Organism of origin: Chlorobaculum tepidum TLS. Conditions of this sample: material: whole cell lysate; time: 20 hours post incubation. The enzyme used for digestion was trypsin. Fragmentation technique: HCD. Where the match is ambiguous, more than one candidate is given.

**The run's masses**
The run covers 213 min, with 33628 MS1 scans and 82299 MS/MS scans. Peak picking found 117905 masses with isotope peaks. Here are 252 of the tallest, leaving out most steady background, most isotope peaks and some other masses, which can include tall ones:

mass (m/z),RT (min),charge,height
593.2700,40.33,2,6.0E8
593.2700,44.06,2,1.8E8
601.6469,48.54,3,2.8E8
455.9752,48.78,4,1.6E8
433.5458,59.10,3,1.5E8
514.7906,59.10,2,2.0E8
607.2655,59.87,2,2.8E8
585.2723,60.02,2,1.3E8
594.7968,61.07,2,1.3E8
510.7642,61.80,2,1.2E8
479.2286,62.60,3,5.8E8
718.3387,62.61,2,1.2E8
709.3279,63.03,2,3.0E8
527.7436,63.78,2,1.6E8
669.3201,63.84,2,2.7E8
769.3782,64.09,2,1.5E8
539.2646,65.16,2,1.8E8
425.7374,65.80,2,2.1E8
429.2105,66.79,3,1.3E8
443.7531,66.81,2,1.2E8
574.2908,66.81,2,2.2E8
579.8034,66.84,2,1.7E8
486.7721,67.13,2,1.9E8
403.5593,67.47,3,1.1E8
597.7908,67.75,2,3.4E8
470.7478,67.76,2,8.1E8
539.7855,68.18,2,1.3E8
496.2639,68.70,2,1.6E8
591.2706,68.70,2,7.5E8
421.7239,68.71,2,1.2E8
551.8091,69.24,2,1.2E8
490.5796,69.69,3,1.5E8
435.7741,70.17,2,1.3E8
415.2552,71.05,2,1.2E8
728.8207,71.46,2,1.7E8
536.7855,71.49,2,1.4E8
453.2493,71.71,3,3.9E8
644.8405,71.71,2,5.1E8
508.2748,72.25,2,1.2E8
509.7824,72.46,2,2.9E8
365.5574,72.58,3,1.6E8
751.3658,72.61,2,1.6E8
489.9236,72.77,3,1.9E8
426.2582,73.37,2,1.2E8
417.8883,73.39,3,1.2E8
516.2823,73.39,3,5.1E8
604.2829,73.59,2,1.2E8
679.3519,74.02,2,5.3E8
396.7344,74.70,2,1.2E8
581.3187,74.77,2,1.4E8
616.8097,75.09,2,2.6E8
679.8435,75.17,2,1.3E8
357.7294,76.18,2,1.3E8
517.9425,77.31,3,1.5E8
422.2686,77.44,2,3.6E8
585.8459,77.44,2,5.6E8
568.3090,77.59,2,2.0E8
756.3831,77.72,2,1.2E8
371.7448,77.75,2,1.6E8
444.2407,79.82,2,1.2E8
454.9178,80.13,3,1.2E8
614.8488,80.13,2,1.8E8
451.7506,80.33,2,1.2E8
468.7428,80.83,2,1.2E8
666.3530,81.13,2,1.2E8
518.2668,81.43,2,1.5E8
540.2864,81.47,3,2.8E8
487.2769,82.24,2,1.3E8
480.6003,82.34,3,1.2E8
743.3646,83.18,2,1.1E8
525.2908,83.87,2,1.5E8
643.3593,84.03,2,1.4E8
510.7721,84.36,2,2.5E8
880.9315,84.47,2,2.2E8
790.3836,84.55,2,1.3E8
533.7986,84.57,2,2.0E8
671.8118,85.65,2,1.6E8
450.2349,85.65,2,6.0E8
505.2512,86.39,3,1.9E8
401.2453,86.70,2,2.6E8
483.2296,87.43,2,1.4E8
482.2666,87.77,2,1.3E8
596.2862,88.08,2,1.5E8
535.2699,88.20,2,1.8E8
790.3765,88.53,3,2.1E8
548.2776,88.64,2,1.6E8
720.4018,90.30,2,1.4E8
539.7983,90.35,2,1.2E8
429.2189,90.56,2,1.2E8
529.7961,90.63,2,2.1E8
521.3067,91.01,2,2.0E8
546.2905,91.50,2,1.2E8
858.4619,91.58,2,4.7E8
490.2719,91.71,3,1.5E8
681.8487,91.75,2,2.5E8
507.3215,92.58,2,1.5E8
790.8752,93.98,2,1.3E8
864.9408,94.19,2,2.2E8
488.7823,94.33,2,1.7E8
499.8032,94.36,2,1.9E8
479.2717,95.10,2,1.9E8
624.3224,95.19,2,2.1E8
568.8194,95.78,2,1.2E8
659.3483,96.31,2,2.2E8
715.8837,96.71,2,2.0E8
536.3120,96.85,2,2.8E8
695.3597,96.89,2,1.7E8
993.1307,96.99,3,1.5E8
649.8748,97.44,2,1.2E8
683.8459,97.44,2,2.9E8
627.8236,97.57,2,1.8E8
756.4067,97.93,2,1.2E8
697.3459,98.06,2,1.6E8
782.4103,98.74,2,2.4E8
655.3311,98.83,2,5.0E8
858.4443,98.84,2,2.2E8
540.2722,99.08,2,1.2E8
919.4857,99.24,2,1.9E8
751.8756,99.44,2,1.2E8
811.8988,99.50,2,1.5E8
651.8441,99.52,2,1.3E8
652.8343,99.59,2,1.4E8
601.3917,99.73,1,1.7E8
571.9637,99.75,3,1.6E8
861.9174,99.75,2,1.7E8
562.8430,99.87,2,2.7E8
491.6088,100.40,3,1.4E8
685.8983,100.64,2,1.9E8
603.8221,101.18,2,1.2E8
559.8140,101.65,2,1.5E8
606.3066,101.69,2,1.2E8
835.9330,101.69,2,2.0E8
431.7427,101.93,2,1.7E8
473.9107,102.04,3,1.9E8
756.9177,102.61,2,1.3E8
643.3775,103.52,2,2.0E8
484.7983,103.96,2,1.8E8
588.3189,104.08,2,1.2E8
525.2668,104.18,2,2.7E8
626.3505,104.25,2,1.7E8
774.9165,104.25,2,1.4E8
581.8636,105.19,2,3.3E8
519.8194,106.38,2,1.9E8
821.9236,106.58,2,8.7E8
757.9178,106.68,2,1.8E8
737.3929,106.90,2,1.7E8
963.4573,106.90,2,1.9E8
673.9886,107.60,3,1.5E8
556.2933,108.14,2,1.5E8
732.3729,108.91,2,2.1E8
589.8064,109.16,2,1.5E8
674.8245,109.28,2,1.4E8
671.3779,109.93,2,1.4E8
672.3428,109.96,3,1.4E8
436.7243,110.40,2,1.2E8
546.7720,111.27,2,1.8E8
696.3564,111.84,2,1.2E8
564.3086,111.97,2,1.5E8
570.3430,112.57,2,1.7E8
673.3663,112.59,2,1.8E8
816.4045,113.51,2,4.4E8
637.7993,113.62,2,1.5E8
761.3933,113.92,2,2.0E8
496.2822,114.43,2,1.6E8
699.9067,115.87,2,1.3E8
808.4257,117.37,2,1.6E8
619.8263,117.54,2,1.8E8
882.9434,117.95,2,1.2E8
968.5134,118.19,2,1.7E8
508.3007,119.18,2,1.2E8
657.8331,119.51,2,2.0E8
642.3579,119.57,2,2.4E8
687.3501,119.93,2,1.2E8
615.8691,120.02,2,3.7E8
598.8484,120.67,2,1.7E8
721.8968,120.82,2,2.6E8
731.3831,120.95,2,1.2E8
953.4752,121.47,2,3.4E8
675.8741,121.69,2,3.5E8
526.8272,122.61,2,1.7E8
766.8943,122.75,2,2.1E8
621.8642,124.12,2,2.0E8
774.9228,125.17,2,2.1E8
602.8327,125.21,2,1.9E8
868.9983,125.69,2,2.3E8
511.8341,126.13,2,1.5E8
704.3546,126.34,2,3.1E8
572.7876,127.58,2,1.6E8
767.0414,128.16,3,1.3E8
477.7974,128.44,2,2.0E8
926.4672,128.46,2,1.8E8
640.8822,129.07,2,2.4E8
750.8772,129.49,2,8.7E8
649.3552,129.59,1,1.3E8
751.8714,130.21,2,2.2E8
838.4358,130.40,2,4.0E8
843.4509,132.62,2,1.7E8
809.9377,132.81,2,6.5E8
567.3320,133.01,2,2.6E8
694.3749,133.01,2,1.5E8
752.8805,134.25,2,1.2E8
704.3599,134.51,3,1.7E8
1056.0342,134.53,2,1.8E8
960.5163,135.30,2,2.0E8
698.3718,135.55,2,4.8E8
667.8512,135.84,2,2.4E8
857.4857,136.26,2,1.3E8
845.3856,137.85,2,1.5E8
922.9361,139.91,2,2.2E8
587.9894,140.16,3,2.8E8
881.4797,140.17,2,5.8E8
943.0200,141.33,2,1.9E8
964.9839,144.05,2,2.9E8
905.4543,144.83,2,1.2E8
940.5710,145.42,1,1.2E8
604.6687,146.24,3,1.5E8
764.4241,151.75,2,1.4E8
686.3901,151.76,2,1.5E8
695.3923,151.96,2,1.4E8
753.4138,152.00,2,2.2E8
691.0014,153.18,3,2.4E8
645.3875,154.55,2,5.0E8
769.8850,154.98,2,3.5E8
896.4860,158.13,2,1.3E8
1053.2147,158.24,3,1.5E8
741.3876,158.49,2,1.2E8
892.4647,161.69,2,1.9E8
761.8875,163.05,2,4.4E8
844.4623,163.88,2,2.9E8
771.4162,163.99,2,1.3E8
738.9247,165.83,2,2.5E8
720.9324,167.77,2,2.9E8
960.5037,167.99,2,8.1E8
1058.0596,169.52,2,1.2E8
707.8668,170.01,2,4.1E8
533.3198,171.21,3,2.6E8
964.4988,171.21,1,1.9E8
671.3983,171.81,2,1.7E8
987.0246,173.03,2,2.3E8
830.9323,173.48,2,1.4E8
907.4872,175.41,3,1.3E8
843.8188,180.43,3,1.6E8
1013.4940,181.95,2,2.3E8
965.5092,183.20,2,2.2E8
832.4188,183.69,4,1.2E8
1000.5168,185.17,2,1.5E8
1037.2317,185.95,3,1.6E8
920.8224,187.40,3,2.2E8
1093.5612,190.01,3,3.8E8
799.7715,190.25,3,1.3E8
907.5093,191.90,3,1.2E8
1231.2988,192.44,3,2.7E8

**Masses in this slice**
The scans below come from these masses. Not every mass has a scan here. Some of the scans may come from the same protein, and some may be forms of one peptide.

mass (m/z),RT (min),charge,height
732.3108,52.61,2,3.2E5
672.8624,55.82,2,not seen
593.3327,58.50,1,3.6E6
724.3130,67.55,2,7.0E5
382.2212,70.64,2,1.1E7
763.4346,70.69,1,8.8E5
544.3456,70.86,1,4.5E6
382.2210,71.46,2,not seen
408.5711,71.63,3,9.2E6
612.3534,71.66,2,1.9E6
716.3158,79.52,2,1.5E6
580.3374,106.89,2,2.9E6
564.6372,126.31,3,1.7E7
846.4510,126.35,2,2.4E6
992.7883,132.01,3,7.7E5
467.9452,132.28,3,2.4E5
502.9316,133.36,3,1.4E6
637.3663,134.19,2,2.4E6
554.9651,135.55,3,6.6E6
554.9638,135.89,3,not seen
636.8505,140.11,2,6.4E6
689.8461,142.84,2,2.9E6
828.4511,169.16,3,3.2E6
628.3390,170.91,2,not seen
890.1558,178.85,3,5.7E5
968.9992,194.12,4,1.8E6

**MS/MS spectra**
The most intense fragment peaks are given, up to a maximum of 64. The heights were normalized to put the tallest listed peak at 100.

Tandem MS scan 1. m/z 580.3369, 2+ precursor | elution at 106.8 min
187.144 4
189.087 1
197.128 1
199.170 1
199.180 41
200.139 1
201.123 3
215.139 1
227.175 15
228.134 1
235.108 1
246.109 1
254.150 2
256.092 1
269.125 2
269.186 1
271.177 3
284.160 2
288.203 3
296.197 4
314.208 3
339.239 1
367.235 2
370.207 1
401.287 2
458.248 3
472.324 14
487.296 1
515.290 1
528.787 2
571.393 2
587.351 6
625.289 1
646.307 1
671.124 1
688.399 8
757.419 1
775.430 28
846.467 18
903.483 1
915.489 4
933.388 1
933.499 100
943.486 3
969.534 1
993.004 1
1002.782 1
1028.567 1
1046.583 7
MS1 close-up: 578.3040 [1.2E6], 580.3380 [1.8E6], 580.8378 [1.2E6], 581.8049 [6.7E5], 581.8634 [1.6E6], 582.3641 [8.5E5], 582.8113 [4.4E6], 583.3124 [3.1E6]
Proposed peptides:
1. LLSASTDAILR (firm)
Ions assigned:
internal-ST 189.087
a2 199.180
internal-LS 201.123
b2 227.175
internal-SAS 246.109
y2-NH3 271.177
y2 288.203
b3-H2O 296.197
b3 314.208
b4-H2O 367.235
y3 401.287
y9-H2O++ 458.248
y4 472.324
y5 587.351
y6 688.399
y7-H2O 757.419
y7 775.430
y8 846.467
y9-H2O 915.489
y9 933.499
y10-H2O 1028.567
y10 1046.583

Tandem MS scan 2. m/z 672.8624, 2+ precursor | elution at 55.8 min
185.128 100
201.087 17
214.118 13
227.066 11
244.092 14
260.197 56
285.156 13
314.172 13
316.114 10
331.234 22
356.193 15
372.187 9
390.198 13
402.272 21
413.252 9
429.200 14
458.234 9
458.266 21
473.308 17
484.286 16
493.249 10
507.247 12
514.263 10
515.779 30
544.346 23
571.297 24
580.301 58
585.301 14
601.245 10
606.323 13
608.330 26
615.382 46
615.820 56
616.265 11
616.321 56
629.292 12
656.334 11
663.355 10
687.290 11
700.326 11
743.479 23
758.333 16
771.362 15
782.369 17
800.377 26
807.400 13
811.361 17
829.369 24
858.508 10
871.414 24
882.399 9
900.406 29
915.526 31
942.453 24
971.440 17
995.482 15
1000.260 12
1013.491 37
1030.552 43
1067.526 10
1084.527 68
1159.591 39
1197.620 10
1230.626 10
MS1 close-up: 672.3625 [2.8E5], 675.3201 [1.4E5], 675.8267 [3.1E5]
Proposed peptides:
1. LAEDGDKAAAAAIK selected as M+1 (firm)
Ions assigned:
b2 185.128
internal-AE 201.087
internal-AAA 214.118
y2 260.197
internal-AAAA 285.156
b3 314.172
internal-AED 316.114
y3 331.234
internal-GDKA 372.187
y4 402.272
b4 429.200
y10++ 458.266
y5 473.308
b11++ 507.247
y11++ 515.779
y6 544.346
y12-H2O++ 571.297
y12++ 580.301
b6 601.245
y7 615.382
y13++ 615.820
y13++ isotope 616.321
parent-H2O++ 663.355
y8 743.479
b8-H2O 782.369
b8 800.377
y9 858.508
b9 871.414
y10 915.526
b10 942.453
b11-H2O 995.482
b11 1013.491
y11 1030.552
b12 1084.527
y12 1159.591
b13 1197.620
y13 1230.626

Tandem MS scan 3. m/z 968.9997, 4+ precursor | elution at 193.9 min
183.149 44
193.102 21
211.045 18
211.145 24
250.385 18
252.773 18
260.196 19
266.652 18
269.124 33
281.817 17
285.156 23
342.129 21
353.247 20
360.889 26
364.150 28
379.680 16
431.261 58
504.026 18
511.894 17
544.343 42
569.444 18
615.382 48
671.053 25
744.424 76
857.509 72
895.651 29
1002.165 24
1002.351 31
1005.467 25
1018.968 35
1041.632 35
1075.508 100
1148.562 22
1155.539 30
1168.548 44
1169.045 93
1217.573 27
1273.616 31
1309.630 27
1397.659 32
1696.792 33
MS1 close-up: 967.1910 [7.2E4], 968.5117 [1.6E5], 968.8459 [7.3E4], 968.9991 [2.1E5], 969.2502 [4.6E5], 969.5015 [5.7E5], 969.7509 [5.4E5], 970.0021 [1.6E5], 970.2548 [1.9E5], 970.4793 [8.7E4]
Proposed peptides:
1. FSEIFEPDHTILEHPDEIWPIAQSALIEAIGNLK (good)
Ions assigned:
internal-PI-CO 183.149
internal-PI 211.145
y2 260.196
internal-IGN 285.156
internal-EPD 342.129
b3 364.150
y4 431.261
y5 544.343
y6 615.382
y7 744.424
y8 857.509
b17++ 1018.968
y10 1041.632
b18++ 1075.508
b19++ 1168.548
b19++ isotope 1169.045
b21++ 1273.616

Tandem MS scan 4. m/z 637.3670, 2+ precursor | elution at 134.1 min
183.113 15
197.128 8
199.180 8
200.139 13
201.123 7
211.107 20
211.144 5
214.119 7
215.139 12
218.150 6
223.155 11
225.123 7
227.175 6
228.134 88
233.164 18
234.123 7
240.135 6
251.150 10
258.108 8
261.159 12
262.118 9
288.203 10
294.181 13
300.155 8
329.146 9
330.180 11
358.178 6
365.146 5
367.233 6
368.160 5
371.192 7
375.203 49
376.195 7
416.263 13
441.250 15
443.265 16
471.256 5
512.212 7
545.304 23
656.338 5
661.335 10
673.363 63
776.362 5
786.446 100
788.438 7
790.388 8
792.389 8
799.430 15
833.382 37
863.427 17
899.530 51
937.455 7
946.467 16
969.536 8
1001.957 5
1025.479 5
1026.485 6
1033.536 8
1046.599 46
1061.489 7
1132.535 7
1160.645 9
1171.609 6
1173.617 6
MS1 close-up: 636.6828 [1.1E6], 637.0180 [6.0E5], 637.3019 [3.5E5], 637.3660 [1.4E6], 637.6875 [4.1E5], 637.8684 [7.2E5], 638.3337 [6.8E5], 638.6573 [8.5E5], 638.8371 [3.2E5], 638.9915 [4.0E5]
Proposed peptides:
1. LNFLLQEQLR (firm)
Ions assigned:
internal-LL-CO 199.180
a2 200.139
b2-NH3 211.107
internal-LL 227.175
b2 228.134
internal-FL-CO 233.164
internal-NF-CO 234.123
internal-QE 258.108
internal-FL 261.159
internal-NF 262.118
y2 288.203
b3-NH3 358.178
internal-LQE 371.192
b3 375.203
y3 416.263
b4-NH3 471.256
y4 545.304
y5-NH3 656.338
y5 673.363
y6 786.446
y7 899.530
y8 1046.599
y9 1160.645

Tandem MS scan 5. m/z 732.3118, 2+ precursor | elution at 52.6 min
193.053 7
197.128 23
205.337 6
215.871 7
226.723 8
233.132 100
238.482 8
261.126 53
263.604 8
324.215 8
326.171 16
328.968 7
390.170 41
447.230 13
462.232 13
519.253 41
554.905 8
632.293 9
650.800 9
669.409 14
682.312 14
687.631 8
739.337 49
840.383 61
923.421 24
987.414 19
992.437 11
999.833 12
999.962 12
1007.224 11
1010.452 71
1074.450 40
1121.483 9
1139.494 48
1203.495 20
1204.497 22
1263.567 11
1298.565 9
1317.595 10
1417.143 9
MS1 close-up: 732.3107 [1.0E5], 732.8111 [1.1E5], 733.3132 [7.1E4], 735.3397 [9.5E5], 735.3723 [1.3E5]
Proposed peptides:
1. M[Oxidation]LESM[Oxidation]TGYGSAER (firm)
Ions assigned:
b2-CH4SO 197.128
a2 233.132
b2 261.126
b3-CH4SO 326.171
b3 390.170
y4 462.232
y5 519.253
y6 682.312
y7 739.337
y8 840.383
y9-CH4SO 923.421
y9 987.414
y10-CH4SO 1010.452
y10 1074.450
y11-CH4SO 1139.494
y11 1203.495
y11 isotope 1204.497
y12-H2O 1298.565

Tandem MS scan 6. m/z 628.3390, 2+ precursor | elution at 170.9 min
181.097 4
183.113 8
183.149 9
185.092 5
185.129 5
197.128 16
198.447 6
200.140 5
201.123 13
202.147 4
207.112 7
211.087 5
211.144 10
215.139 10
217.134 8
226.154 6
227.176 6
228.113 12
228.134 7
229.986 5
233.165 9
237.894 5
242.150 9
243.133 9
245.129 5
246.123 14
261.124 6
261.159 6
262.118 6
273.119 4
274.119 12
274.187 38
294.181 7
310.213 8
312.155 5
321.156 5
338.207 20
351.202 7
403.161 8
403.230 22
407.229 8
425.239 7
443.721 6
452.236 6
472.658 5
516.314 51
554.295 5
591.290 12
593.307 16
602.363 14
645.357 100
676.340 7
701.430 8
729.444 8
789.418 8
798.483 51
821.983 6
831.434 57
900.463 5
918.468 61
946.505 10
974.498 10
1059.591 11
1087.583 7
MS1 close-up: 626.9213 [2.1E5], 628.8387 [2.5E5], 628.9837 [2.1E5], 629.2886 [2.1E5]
Proposed peptides:
1. [Gln->pyro-Glu]-QLLSWELEVR (firm)
Ions assigned:
internal-LS-H2O 183.113
a2 197.128
internal-LS 201.123
b2-H2O 207.112
internal-EL-CO 215.139
internal-LL 227.176
internal-EL 243.133
internal-SW-CO 246.123
internal-SW 274.119
y2 274.187
a3 310.213
b3 338.207
internal-SWE 403.161
y3 403.230
b4-H2O 407.229
b4 425.239
y4 516.314
b5-H2O 593.307
y5 645.357
y6 831.434
y7-H2O 900.463
y7 918.468

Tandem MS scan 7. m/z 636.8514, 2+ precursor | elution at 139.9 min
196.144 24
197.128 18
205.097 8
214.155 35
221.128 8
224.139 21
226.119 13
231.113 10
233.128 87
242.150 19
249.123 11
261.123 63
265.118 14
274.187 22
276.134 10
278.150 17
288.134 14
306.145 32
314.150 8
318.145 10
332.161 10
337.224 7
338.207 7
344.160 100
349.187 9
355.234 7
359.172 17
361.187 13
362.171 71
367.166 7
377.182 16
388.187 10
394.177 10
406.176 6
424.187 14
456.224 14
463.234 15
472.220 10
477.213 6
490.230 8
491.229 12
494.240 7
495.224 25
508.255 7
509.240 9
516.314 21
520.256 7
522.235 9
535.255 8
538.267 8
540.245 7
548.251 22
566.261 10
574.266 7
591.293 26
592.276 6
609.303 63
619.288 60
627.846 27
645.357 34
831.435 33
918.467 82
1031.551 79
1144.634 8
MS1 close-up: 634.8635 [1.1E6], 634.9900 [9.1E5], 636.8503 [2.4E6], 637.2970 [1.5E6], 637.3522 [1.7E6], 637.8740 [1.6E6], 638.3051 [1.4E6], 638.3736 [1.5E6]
Against scan 6, this peptide measures about 17.02 Da heavier. Shared peaks include that scan's y2, y4, y5, y6 and y7. Moved by the same mass: scan 6's b3 to 355.234.
Proposed peptides:
1. QLLSWELEVR (firm)
Ions assigned:
a2 214.155
b2-H2O 224.139
b2 242.150
y2 274.187
b3-H2O 337.224
b3-NH3 338.207
b3 355.234
y4 516.314
parent-H2O++ 627.846
y5 645.357
y6 831.435
y7 918.467
y8 1031.551
y9 1144.634

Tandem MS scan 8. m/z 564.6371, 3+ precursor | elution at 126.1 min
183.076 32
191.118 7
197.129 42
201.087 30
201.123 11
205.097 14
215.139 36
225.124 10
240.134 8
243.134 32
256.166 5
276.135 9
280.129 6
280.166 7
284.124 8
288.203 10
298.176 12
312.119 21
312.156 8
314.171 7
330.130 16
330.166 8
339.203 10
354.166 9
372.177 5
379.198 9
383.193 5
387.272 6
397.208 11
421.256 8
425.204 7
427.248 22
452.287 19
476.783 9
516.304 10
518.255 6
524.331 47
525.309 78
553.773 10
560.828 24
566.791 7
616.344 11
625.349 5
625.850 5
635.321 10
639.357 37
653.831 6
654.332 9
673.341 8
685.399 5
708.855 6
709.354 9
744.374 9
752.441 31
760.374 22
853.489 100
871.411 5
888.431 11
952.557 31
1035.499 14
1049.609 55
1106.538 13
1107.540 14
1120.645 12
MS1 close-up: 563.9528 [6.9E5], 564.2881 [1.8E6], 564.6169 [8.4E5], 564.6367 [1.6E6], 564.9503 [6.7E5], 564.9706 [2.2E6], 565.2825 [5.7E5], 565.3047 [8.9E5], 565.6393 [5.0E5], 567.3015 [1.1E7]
Proposed peptides:
1. EAEIEAPVTLDHVLR (firm)
Ions assigned:
b2-H2O 183.076
internal-PV 197.129
b2 201.087
internal-VT 201.123
internal-TL 215.139
internal-EI-H2O 225.124
internal-EI 243.134
internal-PVT-H2O 280.166
y2 288.203
internal-PVT 298.176
b3-H2O 312.119
internal-TLD-H2O 312.156
internal-AEI 314.171
b3 330.130
internal-TLD 330.166
internal-EIE-H2O 354.166
internal-EIE 372.177
y3 387.272
internal-EAPV 397.208
b4-H2O 425.204
y7++ 427.248
y8++ 476.783
y9-H2O++ 516.304
y4 524.331
y9++ 525.309
y10++ 560.828
y11-H2O++ 616.344
y11++ 625.349
y11++ isotope 625.850
y5 639.357
y6 752.441
y7 853.489
y8 952.557
y9 1049.609
y10 1120.645
Probably co-isolated: AALESIAFQSHDVFR, 3+, precursor 564.29. Ions: b3 256.166, y3 421.256, y5 673.341, y6 760.374, y7 888.431, y8 1035.499, y9 1106.538

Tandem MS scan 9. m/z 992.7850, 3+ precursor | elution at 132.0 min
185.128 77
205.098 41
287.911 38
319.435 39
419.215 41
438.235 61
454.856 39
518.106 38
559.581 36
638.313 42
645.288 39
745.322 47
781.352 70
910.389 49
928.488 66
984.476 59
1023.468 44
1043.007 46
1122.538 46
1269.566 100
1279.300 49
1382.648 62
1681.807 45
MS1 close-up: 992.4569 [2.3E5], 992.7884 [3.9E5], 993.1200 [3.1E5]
Proposed peptides: unassigned

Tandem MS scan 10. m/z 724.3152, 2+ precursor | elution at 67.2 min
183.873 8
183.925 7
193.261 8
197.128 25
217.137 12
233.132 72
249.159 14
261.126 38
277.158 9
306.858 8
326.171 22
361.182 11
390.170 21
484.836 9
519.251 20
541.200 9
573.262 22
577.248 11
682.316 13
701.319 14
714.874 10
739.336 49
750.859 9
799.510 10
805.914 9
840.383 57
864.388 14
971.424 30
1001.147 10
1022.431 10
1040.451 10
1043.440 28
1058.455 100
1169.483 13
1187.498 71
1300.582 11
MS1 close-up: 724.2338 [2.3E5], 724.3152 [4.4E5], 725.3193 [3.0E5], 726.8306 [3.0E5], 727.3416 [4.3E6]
Relative to scan 5, this peptide measures about 15.99 Da lighter. Shared peaks include scan 5's b2, b3, y5, y6, y7 and y8. Moved by the same mass: scan 5's y9 to 971.424, y10 to 1058.455, y11 to 1187.498.
Proposed peptides:
1. M[Oxidation]LESMTGYGSAER (firm)
Ions assigned:
b2-CH4SO 197.128
a2 233.132
b2 261.126
b3-CH4SO 326.171
b3 390.170
y5 519.251
y6 682.316
y7 739.336
y8 840.383
y9 971.424
y10-H2O 1040.451
y10 1058.455
y11-H2O 1169.483
y11 1187.498
y12 1300.582

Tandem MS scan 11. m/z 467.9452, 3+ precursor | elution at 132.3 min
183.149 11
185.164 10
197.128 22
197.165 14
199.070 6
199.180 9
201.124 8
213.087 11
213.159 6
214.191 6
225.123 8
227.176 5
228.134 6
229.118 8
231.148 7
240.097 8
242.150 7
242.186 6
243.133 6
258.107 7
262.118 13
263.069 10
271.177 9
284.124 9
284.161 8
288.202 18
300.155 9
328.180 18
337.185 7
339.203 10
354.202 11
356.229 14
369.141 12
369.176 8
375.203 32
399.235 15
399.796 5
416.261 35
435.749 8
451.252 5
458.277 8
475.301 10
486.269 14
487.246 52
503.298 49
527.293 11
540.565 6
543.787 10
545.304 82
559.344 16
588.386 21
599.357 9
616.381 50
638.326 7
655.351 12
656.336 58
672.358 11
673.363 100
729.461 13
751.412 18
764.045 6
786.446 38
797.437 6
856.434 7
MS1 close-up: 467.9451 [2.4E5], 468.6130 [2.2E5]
Relative to scan 4, this peptide measures about 128.09 Da heavier. Shared peaks include that scan's y2, y3, y4, y5 and y6. Shifted by that mass: scan 4's b2 to 356.229 (b3 here), b3 to 503.298 (b4 here).
Proposed peptides:
1. KLNFLLQEQLR (firm)
Ions assigned:
internal-LL-CO 199.180
a2 214.191
internal-LL 227.176
internal-LN 228.134
internal-QE-H2O 240.097
internal-LQ 242.150
b2 242.186
internal-QE 258.107
internal-NF 262.118
y2-NH3 271.177
y2 288.202
y5-H2O++ 328.180
y5++ 337.185
b3-NH3 339.203
b3 356.229
internal-LNF 375.203
y3-NH3 399.235
y3 416.261
a4 475.301
b4-NH3 486.269
b4 503.298
y4-H2O 527.293
y4 545.304
a5 588.386
b5-NH3 599.357
b5 616.381
y5-H2O 655.351
y5-NH3 656.336
y5 673.363
b6 729.461
y6 786.446

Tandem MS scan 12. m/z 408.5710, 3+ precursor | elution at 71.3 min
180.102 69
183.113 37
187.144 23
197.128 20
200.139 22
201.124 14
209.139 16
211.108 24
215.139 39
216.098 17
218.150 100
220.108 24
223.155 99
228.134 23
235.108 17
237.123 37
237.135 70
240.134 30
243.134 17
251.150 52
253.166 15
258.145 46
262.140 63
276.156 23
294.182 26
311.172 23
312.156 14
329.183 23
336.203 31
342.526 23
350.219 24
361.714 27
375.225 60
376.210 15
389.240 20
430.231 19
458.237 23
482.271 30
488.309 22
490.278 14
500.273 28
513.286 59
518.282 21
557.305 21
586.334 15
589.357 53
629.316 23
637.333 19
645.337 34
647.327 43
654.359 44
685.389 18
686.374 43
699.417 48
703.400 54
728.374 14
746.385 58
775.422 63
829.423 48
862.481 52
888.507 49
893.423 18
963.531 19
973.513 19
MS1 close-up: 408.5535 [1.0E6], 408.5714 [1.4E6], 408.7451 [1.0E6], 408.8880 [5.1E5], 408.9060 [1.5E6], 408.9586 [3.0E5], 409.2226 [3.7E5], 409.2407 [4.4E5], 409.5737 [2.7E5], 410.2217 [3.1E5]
Proposed peptides:
1. VVHIKEELEK (firm)
Ions assigned:
y2-H2O 258.145
y2 276.156
b3 336.203
y8+++ 342.526
y3 389.240
y4-H2O 500.273
y8++ 513.286
y4 518.282
y5-H2O 629.316
y5 647.327
y6 775.422
y7 888.507
Probably co-isolated: LNTLLDK, 2+, precursor 408.75. Ions: b2 228.134, y2 262.140, b3 329.183, y3 375.225, y4 488.309, y5 589.357, y6 703.400

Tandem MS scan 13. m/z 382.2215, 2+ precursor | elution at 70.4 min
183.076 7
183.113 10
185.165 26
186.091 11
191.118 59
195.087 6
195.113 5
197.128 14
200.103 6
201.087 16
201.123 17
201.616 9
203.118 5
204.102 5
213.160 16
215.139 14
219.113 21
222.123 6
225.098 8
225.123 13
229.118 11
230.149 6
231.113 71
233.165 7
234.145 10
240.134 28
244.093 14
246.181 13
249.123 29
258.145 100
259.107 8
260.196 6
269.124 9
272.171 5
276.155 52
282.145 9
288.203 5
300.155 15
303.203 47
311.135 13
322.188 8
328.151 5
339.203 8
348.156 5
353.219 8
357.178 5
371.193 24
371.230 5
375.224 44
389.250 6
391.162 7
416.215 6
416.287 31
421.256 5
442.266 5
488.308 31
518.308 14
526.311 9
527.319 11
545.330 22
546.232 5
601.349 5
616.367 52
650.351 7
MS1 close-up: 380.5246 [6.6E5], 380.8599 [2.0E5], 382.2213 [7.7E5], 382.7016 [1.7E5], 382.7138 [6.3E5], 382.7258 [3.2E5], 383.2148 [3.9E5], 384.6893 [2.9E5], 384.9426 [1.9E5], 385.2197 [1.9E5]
Proposed peptides:
1. FAEIGVK (firm)
Ions assigned:
a2 191.118
b2 219.113
y2 246.181
internal-EIG-H2O 282.145
internal-EIG 300.155
y3 303.203
b3 348.156
internal-AEIG 371.193
y4 416.287
y5-H2O 527.319
y5 545.330
y6 616.367

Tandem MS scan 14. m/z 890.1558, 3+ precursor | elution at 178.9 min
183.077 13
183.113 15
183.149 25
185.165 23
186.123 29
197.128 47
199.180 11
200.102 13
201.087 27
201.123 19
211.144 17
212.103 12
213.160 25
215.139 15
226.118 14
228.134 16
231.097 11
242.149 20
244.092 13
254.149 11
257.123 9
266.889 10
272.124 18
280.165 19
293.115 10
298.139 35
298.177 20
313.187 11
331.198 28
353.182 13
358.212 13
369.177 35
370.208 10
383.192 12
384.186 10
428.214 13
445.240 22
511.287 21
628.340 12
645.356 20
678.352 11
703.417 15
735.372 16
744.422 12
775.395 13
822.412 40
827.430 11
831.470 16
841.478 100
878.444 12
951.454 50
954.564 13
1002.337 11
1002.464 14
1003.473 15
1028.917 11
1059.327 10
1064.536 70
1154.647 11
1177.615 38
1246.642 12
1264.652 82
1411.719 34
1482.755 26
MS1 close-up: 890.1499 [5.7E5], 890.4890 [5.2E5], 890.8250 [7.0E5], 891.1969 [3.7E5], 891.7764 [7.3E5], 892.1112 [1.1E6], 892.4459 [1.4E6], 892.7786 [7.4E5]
Proposed peptides:
1. GKISAFVQLQLEEAEALPVTVNPSK (good)
Ions assigned:
b2 186.123
internal-AEA 272.124
internal-PVT-H2O 280.165
internal-PVT 298.177
y3-H2O 313.187
y3 331.198
internal-QLQ 370.208
y4-NH3 428.214
y4 445.240
internal-PVTVN 511.287
y6 645.356
b7 703.417
y7 744.422
b8 831.470
y8 841.478
y9 954.564
y11 1154.647

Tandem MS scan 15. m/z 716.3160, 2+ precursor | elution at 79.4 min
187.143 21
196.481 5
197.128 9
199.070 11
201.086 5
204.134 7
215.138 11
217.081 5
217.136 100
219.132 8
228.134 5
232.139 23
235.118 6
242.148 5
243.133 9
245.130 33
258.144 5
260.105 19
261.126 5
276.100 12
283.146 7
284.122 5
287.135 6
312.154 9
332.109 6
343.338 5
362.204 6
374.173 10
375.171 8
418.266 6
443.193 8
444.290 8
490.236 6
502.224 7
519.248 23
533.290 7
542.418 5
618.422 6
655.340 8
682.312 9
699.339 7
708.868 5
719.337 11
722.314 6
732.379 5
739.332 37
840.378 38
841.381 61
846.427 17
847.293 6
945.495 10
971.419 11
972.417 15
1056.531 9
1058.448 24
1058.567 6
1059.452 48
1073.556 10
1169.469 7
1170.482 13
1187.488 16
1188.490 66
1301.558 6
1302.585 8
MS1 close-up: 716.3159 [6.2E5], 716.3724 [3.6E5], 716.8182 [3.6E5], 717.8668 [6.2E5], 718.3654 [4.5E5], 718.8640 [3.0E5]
Compared with scan 10, the neutral mass is about 16.00 Da lighter. Shared peaks include that scan's y5, y6, y7, y8, y9, y10 and y11. Shifted by that mass: that scan's b2 to 245.130, b3 to 374.173.
Proposed peptides:
1. MLESMTGYGSAER (firm)
Ions assigned:
a2 217.136
b2 245.130
y2-NH3 287.135
b3 374.173
b4-H2O 443.193
y5-NH3 502.224
y5 519.248
y6 682.312
y7 739.332
y8 840.378
y9 971.419
y10 1058.448
y11-H2O 1169.469
y11 1187.488

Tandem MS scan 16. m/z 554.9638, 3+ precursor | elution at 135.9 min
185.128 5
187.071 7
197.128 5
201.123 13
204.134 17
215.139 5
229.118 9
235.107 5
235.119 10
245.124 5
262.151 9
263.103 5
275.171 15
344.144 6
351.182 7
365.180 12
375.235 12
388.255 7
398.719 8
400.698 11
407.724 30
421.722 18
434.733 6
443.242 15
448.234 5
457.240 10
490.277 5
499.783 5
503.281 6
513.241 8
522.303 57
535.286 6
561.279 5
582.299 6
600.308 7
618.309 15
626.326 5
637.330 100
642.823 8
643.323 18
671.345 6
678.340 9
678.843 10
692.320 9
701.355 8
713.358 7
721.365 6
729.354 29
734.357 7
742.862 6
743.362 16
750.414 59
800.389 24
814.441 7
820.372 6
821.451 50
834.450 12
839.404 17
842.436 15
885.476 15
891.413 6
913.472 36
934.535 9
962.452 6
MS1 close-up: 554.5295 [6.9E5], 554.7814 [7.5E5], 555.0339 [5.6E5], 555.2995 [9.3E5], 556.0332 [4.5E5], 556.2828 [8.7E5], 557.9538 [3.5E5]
Proposed peptides:
1. RKEGEELAIDFLSR (firm)
Ions assigned:
internal-LA 185.128
internal-EG 187.071
internal-LS 201.123
internal-ID 229.118
internal-DF-CO 235.107
y2-NH3 245.124
y2 262.151
internal-DF 263.103
b6++ 365.180
y3 375.235
b7++ 421.722
b8-H2O++ 448.234
b8++ 457.240
y4 522.303
b5-H2O 582.299
b5 600.308
y5 637.330
a6 701.355
b6 729.354
y6 750.414
a7 814.441
y7 821.451
b7 842.436
a8 885.476
b8 913.472
y8 934.535

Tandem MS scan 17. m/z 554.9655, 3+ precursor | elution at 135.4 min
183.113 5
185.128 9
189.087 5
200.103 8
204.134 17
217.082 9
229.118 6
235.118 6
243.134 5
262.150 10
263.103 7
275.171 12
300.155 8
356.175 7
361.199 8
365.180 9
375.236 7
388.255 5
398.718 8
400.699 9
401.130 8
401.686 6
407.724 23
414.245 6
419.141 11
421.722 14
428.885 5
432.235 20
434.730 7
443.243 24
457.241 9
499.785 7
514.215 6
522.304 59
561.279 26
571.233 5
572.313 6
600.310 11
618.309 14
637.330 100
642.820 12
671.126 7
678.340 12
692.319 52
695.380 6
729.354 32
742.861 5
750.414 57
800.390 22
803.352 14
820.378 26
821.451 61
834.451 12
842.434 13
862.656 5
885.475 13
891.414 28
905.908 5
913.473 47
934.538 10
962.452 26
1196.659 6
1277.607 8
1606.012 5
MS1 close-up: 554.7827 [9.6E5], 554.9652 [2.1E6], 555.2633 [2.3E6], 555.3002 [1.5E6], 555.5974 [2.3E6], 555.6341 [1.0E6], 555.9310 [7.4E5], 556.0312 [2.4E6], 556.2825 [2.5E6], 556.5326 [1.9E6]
The same precursor as scan 16. The peaks in common include scan 16's b8++, y2, y3, y4, y5, y6, y7 and y8.
Proposed peptides:
1. RKEGEELAIDFLSR (firm)
Ions assigned:
internal-LA 185.128
internal-ID 229.118
internal-EL 243.134
y2 262.150
internal-DF 263.103
internal-AID 300.155
b6-H2O++ 356.175
b6++ 365.180
y3 375.236
b3 414.245
b7++ 421.722
b8++ 457.241
y4 522.304
a5 572.313
b5 600.310
y5 637.330
b6 729.354
y6 750.414
y7 821.451
b7 842.434
a8 885.475
b8 913.473
y8 934.538

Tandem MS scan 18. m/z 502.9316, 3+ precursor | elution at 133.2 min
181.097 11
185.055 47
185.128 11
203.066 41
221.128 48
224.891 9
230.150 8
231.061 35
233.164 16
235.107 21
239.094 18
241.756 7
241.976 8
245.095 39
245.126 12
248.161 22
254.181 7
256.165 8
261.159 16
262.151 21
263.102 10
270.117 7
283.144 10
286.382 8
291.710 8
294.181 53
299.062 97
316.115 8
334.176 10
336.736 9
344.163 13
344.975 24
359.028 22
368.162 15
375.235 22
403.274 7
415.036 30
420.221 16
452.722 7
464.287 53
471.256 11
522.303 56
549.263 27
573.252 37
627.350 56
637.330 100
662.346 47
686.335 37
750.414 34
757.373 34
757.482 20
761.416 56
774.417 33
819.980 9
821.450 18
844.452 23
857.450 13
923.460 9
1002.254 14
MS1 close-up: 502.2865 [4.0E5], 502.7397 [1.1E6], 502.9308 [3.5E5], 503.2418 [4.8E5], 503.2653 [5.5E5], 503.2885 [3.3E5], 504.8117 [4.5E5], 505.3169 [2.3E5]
Against scan 16, the neutral mass is about 156.10 Da lighter. Recurring here: that scan's y2, y3, y4, y5, y6 and y7. Moved by the same mass: scan 16's b6 to 573.252 (b5 here), b7 to 686.335 (b6 here), b8 to 757.373 (b7 here).
Proposed peptides:
1. KEGEELAIDFLSR (firm)
Ions assigned:
a2 230.150
y2-NH3 245.126
y2 262.151
internal-EGE 316.115
y3 375.235
y4 522.303
b5 573.252
y5 637.330
b6 686.335
y6 750.414
b7 757.373
y7 821.450

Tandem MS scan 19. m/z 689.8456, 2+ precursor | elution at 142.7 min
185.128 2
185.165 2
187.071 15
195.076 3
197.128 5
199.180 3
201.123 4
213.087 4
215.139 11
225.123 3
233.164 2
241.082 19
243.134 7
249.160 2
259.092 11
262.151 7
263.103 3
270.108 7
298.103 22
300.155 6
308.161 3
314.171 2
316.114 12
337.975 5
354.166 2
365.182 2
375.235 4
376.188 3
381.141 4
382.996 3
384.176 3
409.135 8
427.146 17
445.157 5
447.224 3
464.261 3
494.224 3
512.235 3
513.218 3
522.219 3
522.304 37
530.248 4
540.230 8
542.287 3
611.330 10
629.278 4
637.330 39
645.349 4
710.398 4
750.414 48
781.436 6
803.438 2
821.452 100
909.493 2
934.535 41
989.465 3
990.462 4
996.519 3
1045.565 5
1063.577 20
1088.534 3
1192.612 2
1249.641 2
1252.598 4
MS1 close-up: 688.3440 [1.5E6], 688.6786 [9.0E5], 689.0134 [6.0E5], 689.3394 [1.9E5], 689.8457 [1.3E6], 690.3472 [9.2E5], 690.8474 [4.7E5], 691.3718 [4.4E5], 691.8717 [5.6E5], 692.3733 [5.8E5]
Compared with scan 18, the neutral mass is about 128.10 Da lighter. The peaks in common include scan 18's y2, y3, y4, y5, y6 and y7. Moved by the same mass: scan 18's b5 to 445.157 (b4 here), b7 to 629.278 (b6 here).
Proposed peptides:
1. EGEELAIDFLSR (firm)
Ions assigned:
internal-LA 185.128
b2 187.071
internal-LS 201.123
internal-EL-CO 215.139
internal-EL-H2O 225.123
internal-EE-H2O 241.082
internal-EL 243.134
internal-EE 259.092
y2 262.151
internal-DF 263.103
b3-H2O 298.103
internal-AID 300.155
internal-ELA 314.171
b3 316.114
y3 375.235
internal-IDF 376.188
b4-H2O 427.146
b4 445.157
internal-AIDF 447.224
y4 522.304
b5-H2O 540.230
b6 629.278
y5 637.330
y6 750.414
y7-H2O 803.438
y7 821.452
y8 934.535
y9-H2O 1045.565
y9 1063.577
y10 1192.612
y11 1249.641

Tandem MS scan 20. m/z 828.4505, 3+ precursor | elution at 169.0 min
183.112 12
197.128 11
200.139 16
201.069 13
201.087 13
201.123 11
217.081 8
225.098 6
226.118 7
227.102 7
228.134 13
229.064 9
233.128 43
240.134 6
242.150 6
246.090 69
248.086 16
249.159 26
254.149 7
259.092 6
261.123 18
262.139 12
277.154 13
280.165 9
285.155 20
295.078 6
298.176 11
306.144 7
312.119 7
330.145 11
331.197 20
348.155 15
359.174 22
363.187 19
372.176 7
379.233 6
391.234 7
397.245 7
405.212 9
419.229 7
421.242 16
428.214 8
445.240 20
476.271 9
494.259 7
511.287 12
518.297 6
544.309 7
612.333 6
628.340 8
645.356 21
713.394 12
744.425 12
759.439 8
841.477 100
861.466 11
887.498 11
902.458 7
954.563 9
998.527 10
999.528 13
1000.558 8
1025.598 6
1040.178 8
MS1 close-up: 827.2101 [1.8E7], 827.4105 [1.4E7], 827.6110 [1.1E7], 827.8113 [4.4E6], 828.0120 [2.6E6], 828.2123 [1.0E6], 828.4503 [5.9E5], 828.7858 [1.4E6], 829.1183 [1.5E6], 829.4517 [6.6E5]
Compared with scan 14, the neutral mass is about 185.12 Da lighter. The peaks in common include that scan's y3, y4, y6, y7, y8 and y9. Moved by the same mass: that scan's b7 to 518.297 (b5 here).
Proposed peptides:
1. ISAFVQLQLEEAEALPVTVNPSK (firm)
Ions assigned:
b2-H2O 183.112
b2 201.123
b3-H2O 254.149
internal-PVT-H2O 280.165
internal-PVT 298.176
internal-SAF 306.144
y3 331.197
internal-LEE 372.176
a4 391.234
internal-PVTV 397.245
internal-SAFV 405.212
b4 419.229
y8++ 421.242
y4-NH3 428.214
y4 445.240
internal-PVTVN 511.287
b5 518.297
y5 544.309
b6-H2O 628.340
y6 645.356
y7 744.425
b7 759.439
y8 841.477
b8 887.498
y9 954.563
y10 1025.598

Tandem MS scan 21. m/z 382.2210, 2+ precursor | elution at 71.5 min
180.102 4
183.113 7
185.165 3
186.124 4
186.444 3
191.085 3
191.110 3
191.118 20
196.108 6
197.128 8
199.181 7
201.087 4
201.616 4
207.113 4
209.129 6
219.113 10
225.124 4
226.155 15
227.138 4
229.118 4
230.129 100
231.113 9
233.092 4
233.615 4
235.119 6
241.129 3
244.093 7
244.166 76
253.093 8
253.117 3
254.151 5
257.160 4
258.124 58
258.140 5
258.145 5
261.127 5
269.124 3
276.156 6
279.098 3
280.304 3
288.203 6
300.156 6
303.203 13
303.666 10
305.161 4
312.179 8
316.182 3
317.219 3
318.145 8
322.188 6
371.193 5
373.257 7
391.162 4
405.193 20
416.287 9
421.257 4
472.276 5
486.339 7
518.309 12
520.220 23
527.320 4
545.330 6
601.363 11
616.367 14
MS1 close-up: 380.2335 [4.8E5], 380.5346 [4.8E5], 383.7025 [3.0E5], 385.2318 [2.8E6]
Same precursor as scan 13. The peaks in common include scan 13's b2, y3, y4, y5 and y6.
Proposed peptides:
1. FAEIGVK (good)
Ions assigned:
a2 191.118
b2 219.113
y3 303.203
y4 416.287
y5-H2O 527.320
y5 545.330
y6 616.367

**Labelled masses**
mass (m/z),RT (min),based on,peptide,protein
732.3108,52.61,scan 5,M[Oxidation]LESM[Oxidation]TGYGSAER,YicC family protein (Q8KFS6)
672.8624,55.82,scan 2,LAEDGDKAAAAAIK selected as M+1,CBS domain protein (Q8KEZ1)
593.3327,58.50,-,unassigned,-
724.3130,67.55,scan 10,M[Oxidation]LESMTGYGSAER,YicC family protein (Q8KFS6)
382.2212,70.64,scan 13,FAEIGVK,YicC family protein (Q8KFS6)
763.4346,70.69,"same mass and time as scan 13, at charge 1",FAEIGVK,YicC family protein (Q8KFS6)
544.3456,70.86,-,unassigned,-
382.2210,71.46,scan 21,FAEIGVK,YicC family protein (Q8KFS6)
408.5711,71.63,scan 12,VVHIKEELEK,YicC family protein (Q8KFS6)
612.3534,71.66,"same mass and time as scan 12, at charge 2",VVHIKEELEK,YicC family protein (Q8KFS6)
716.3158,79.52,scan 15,MLESMTGYGSAER,YicC family protein (Q8KFS6)
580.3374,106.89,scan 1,LLSASTDAILR,CBS domain protein (Q8KEZ1)
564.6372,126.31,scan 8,EAEIEAPVTLDHVLR,YicC family protein (Q8KFS6)
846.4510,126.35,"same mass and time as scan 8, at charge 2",EAEIEAPVTLDHVLR,YicC family protein (Q8KFS6)
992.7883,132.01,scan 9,unassigned,-
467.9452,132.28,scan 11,KLNFLLQEQLR,YicC family protein (Q8KFS6)
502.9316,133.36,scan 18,KEGEELAIDFLSR,YicC family protein (Q8KFS6)
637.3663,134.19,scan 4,LNFLLQEQLR,YicC family protein (Q8KFS6)
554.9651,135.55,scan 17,RKEGEELAIDFLSR,YicC family protein (Q8KFS6)
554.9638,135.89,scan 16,RKEGEELAIDFLSR,YicC family protein (Q8KFS6)
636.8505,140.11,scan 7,QLLSWELEVR,YicC family protein (Q8KFS6)
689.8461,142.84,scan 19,EGEELAIDFLSR,YicC family protein (Q8KFS6)
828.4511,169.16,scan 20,ISAFVQLQLEEAEALPVTVNPSK,YicC family protein (Q8KFS6)
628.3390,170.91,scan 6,[Gln->pyro-Glu]-QLLSWELEVR,YicC family protein (Q8KFS6)
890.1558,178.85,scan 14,GKISAFVQLQLEEAEALPVTVNPSK,YicC family protein (Q8KFS6)
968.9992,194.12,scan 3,FSEIFEPDHTILEHPDEIWPIAQSALIEAIGNLK,YicC family protein (Q8KFS6)

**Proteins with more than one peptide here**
- Scans 1 and 2: 2 peptides of CBS domain protein (CT0541, Q8KEZ1). These scans cover residues 35-48 and 154-164 of its 439 residues.
- Scans 3, 4, 5, 6, 7, 8, 10, 11, 12, 13, 14, 15, 16, 17, 18, 19, 20 and 21: 13 peptides of YicC family protein (CT0246, Q8KFS6). These scans cover residues 1-13, 31-37, 41-50, 60-84, 98-146, 150-163, 249-259 and 277-286 of its 295 residues.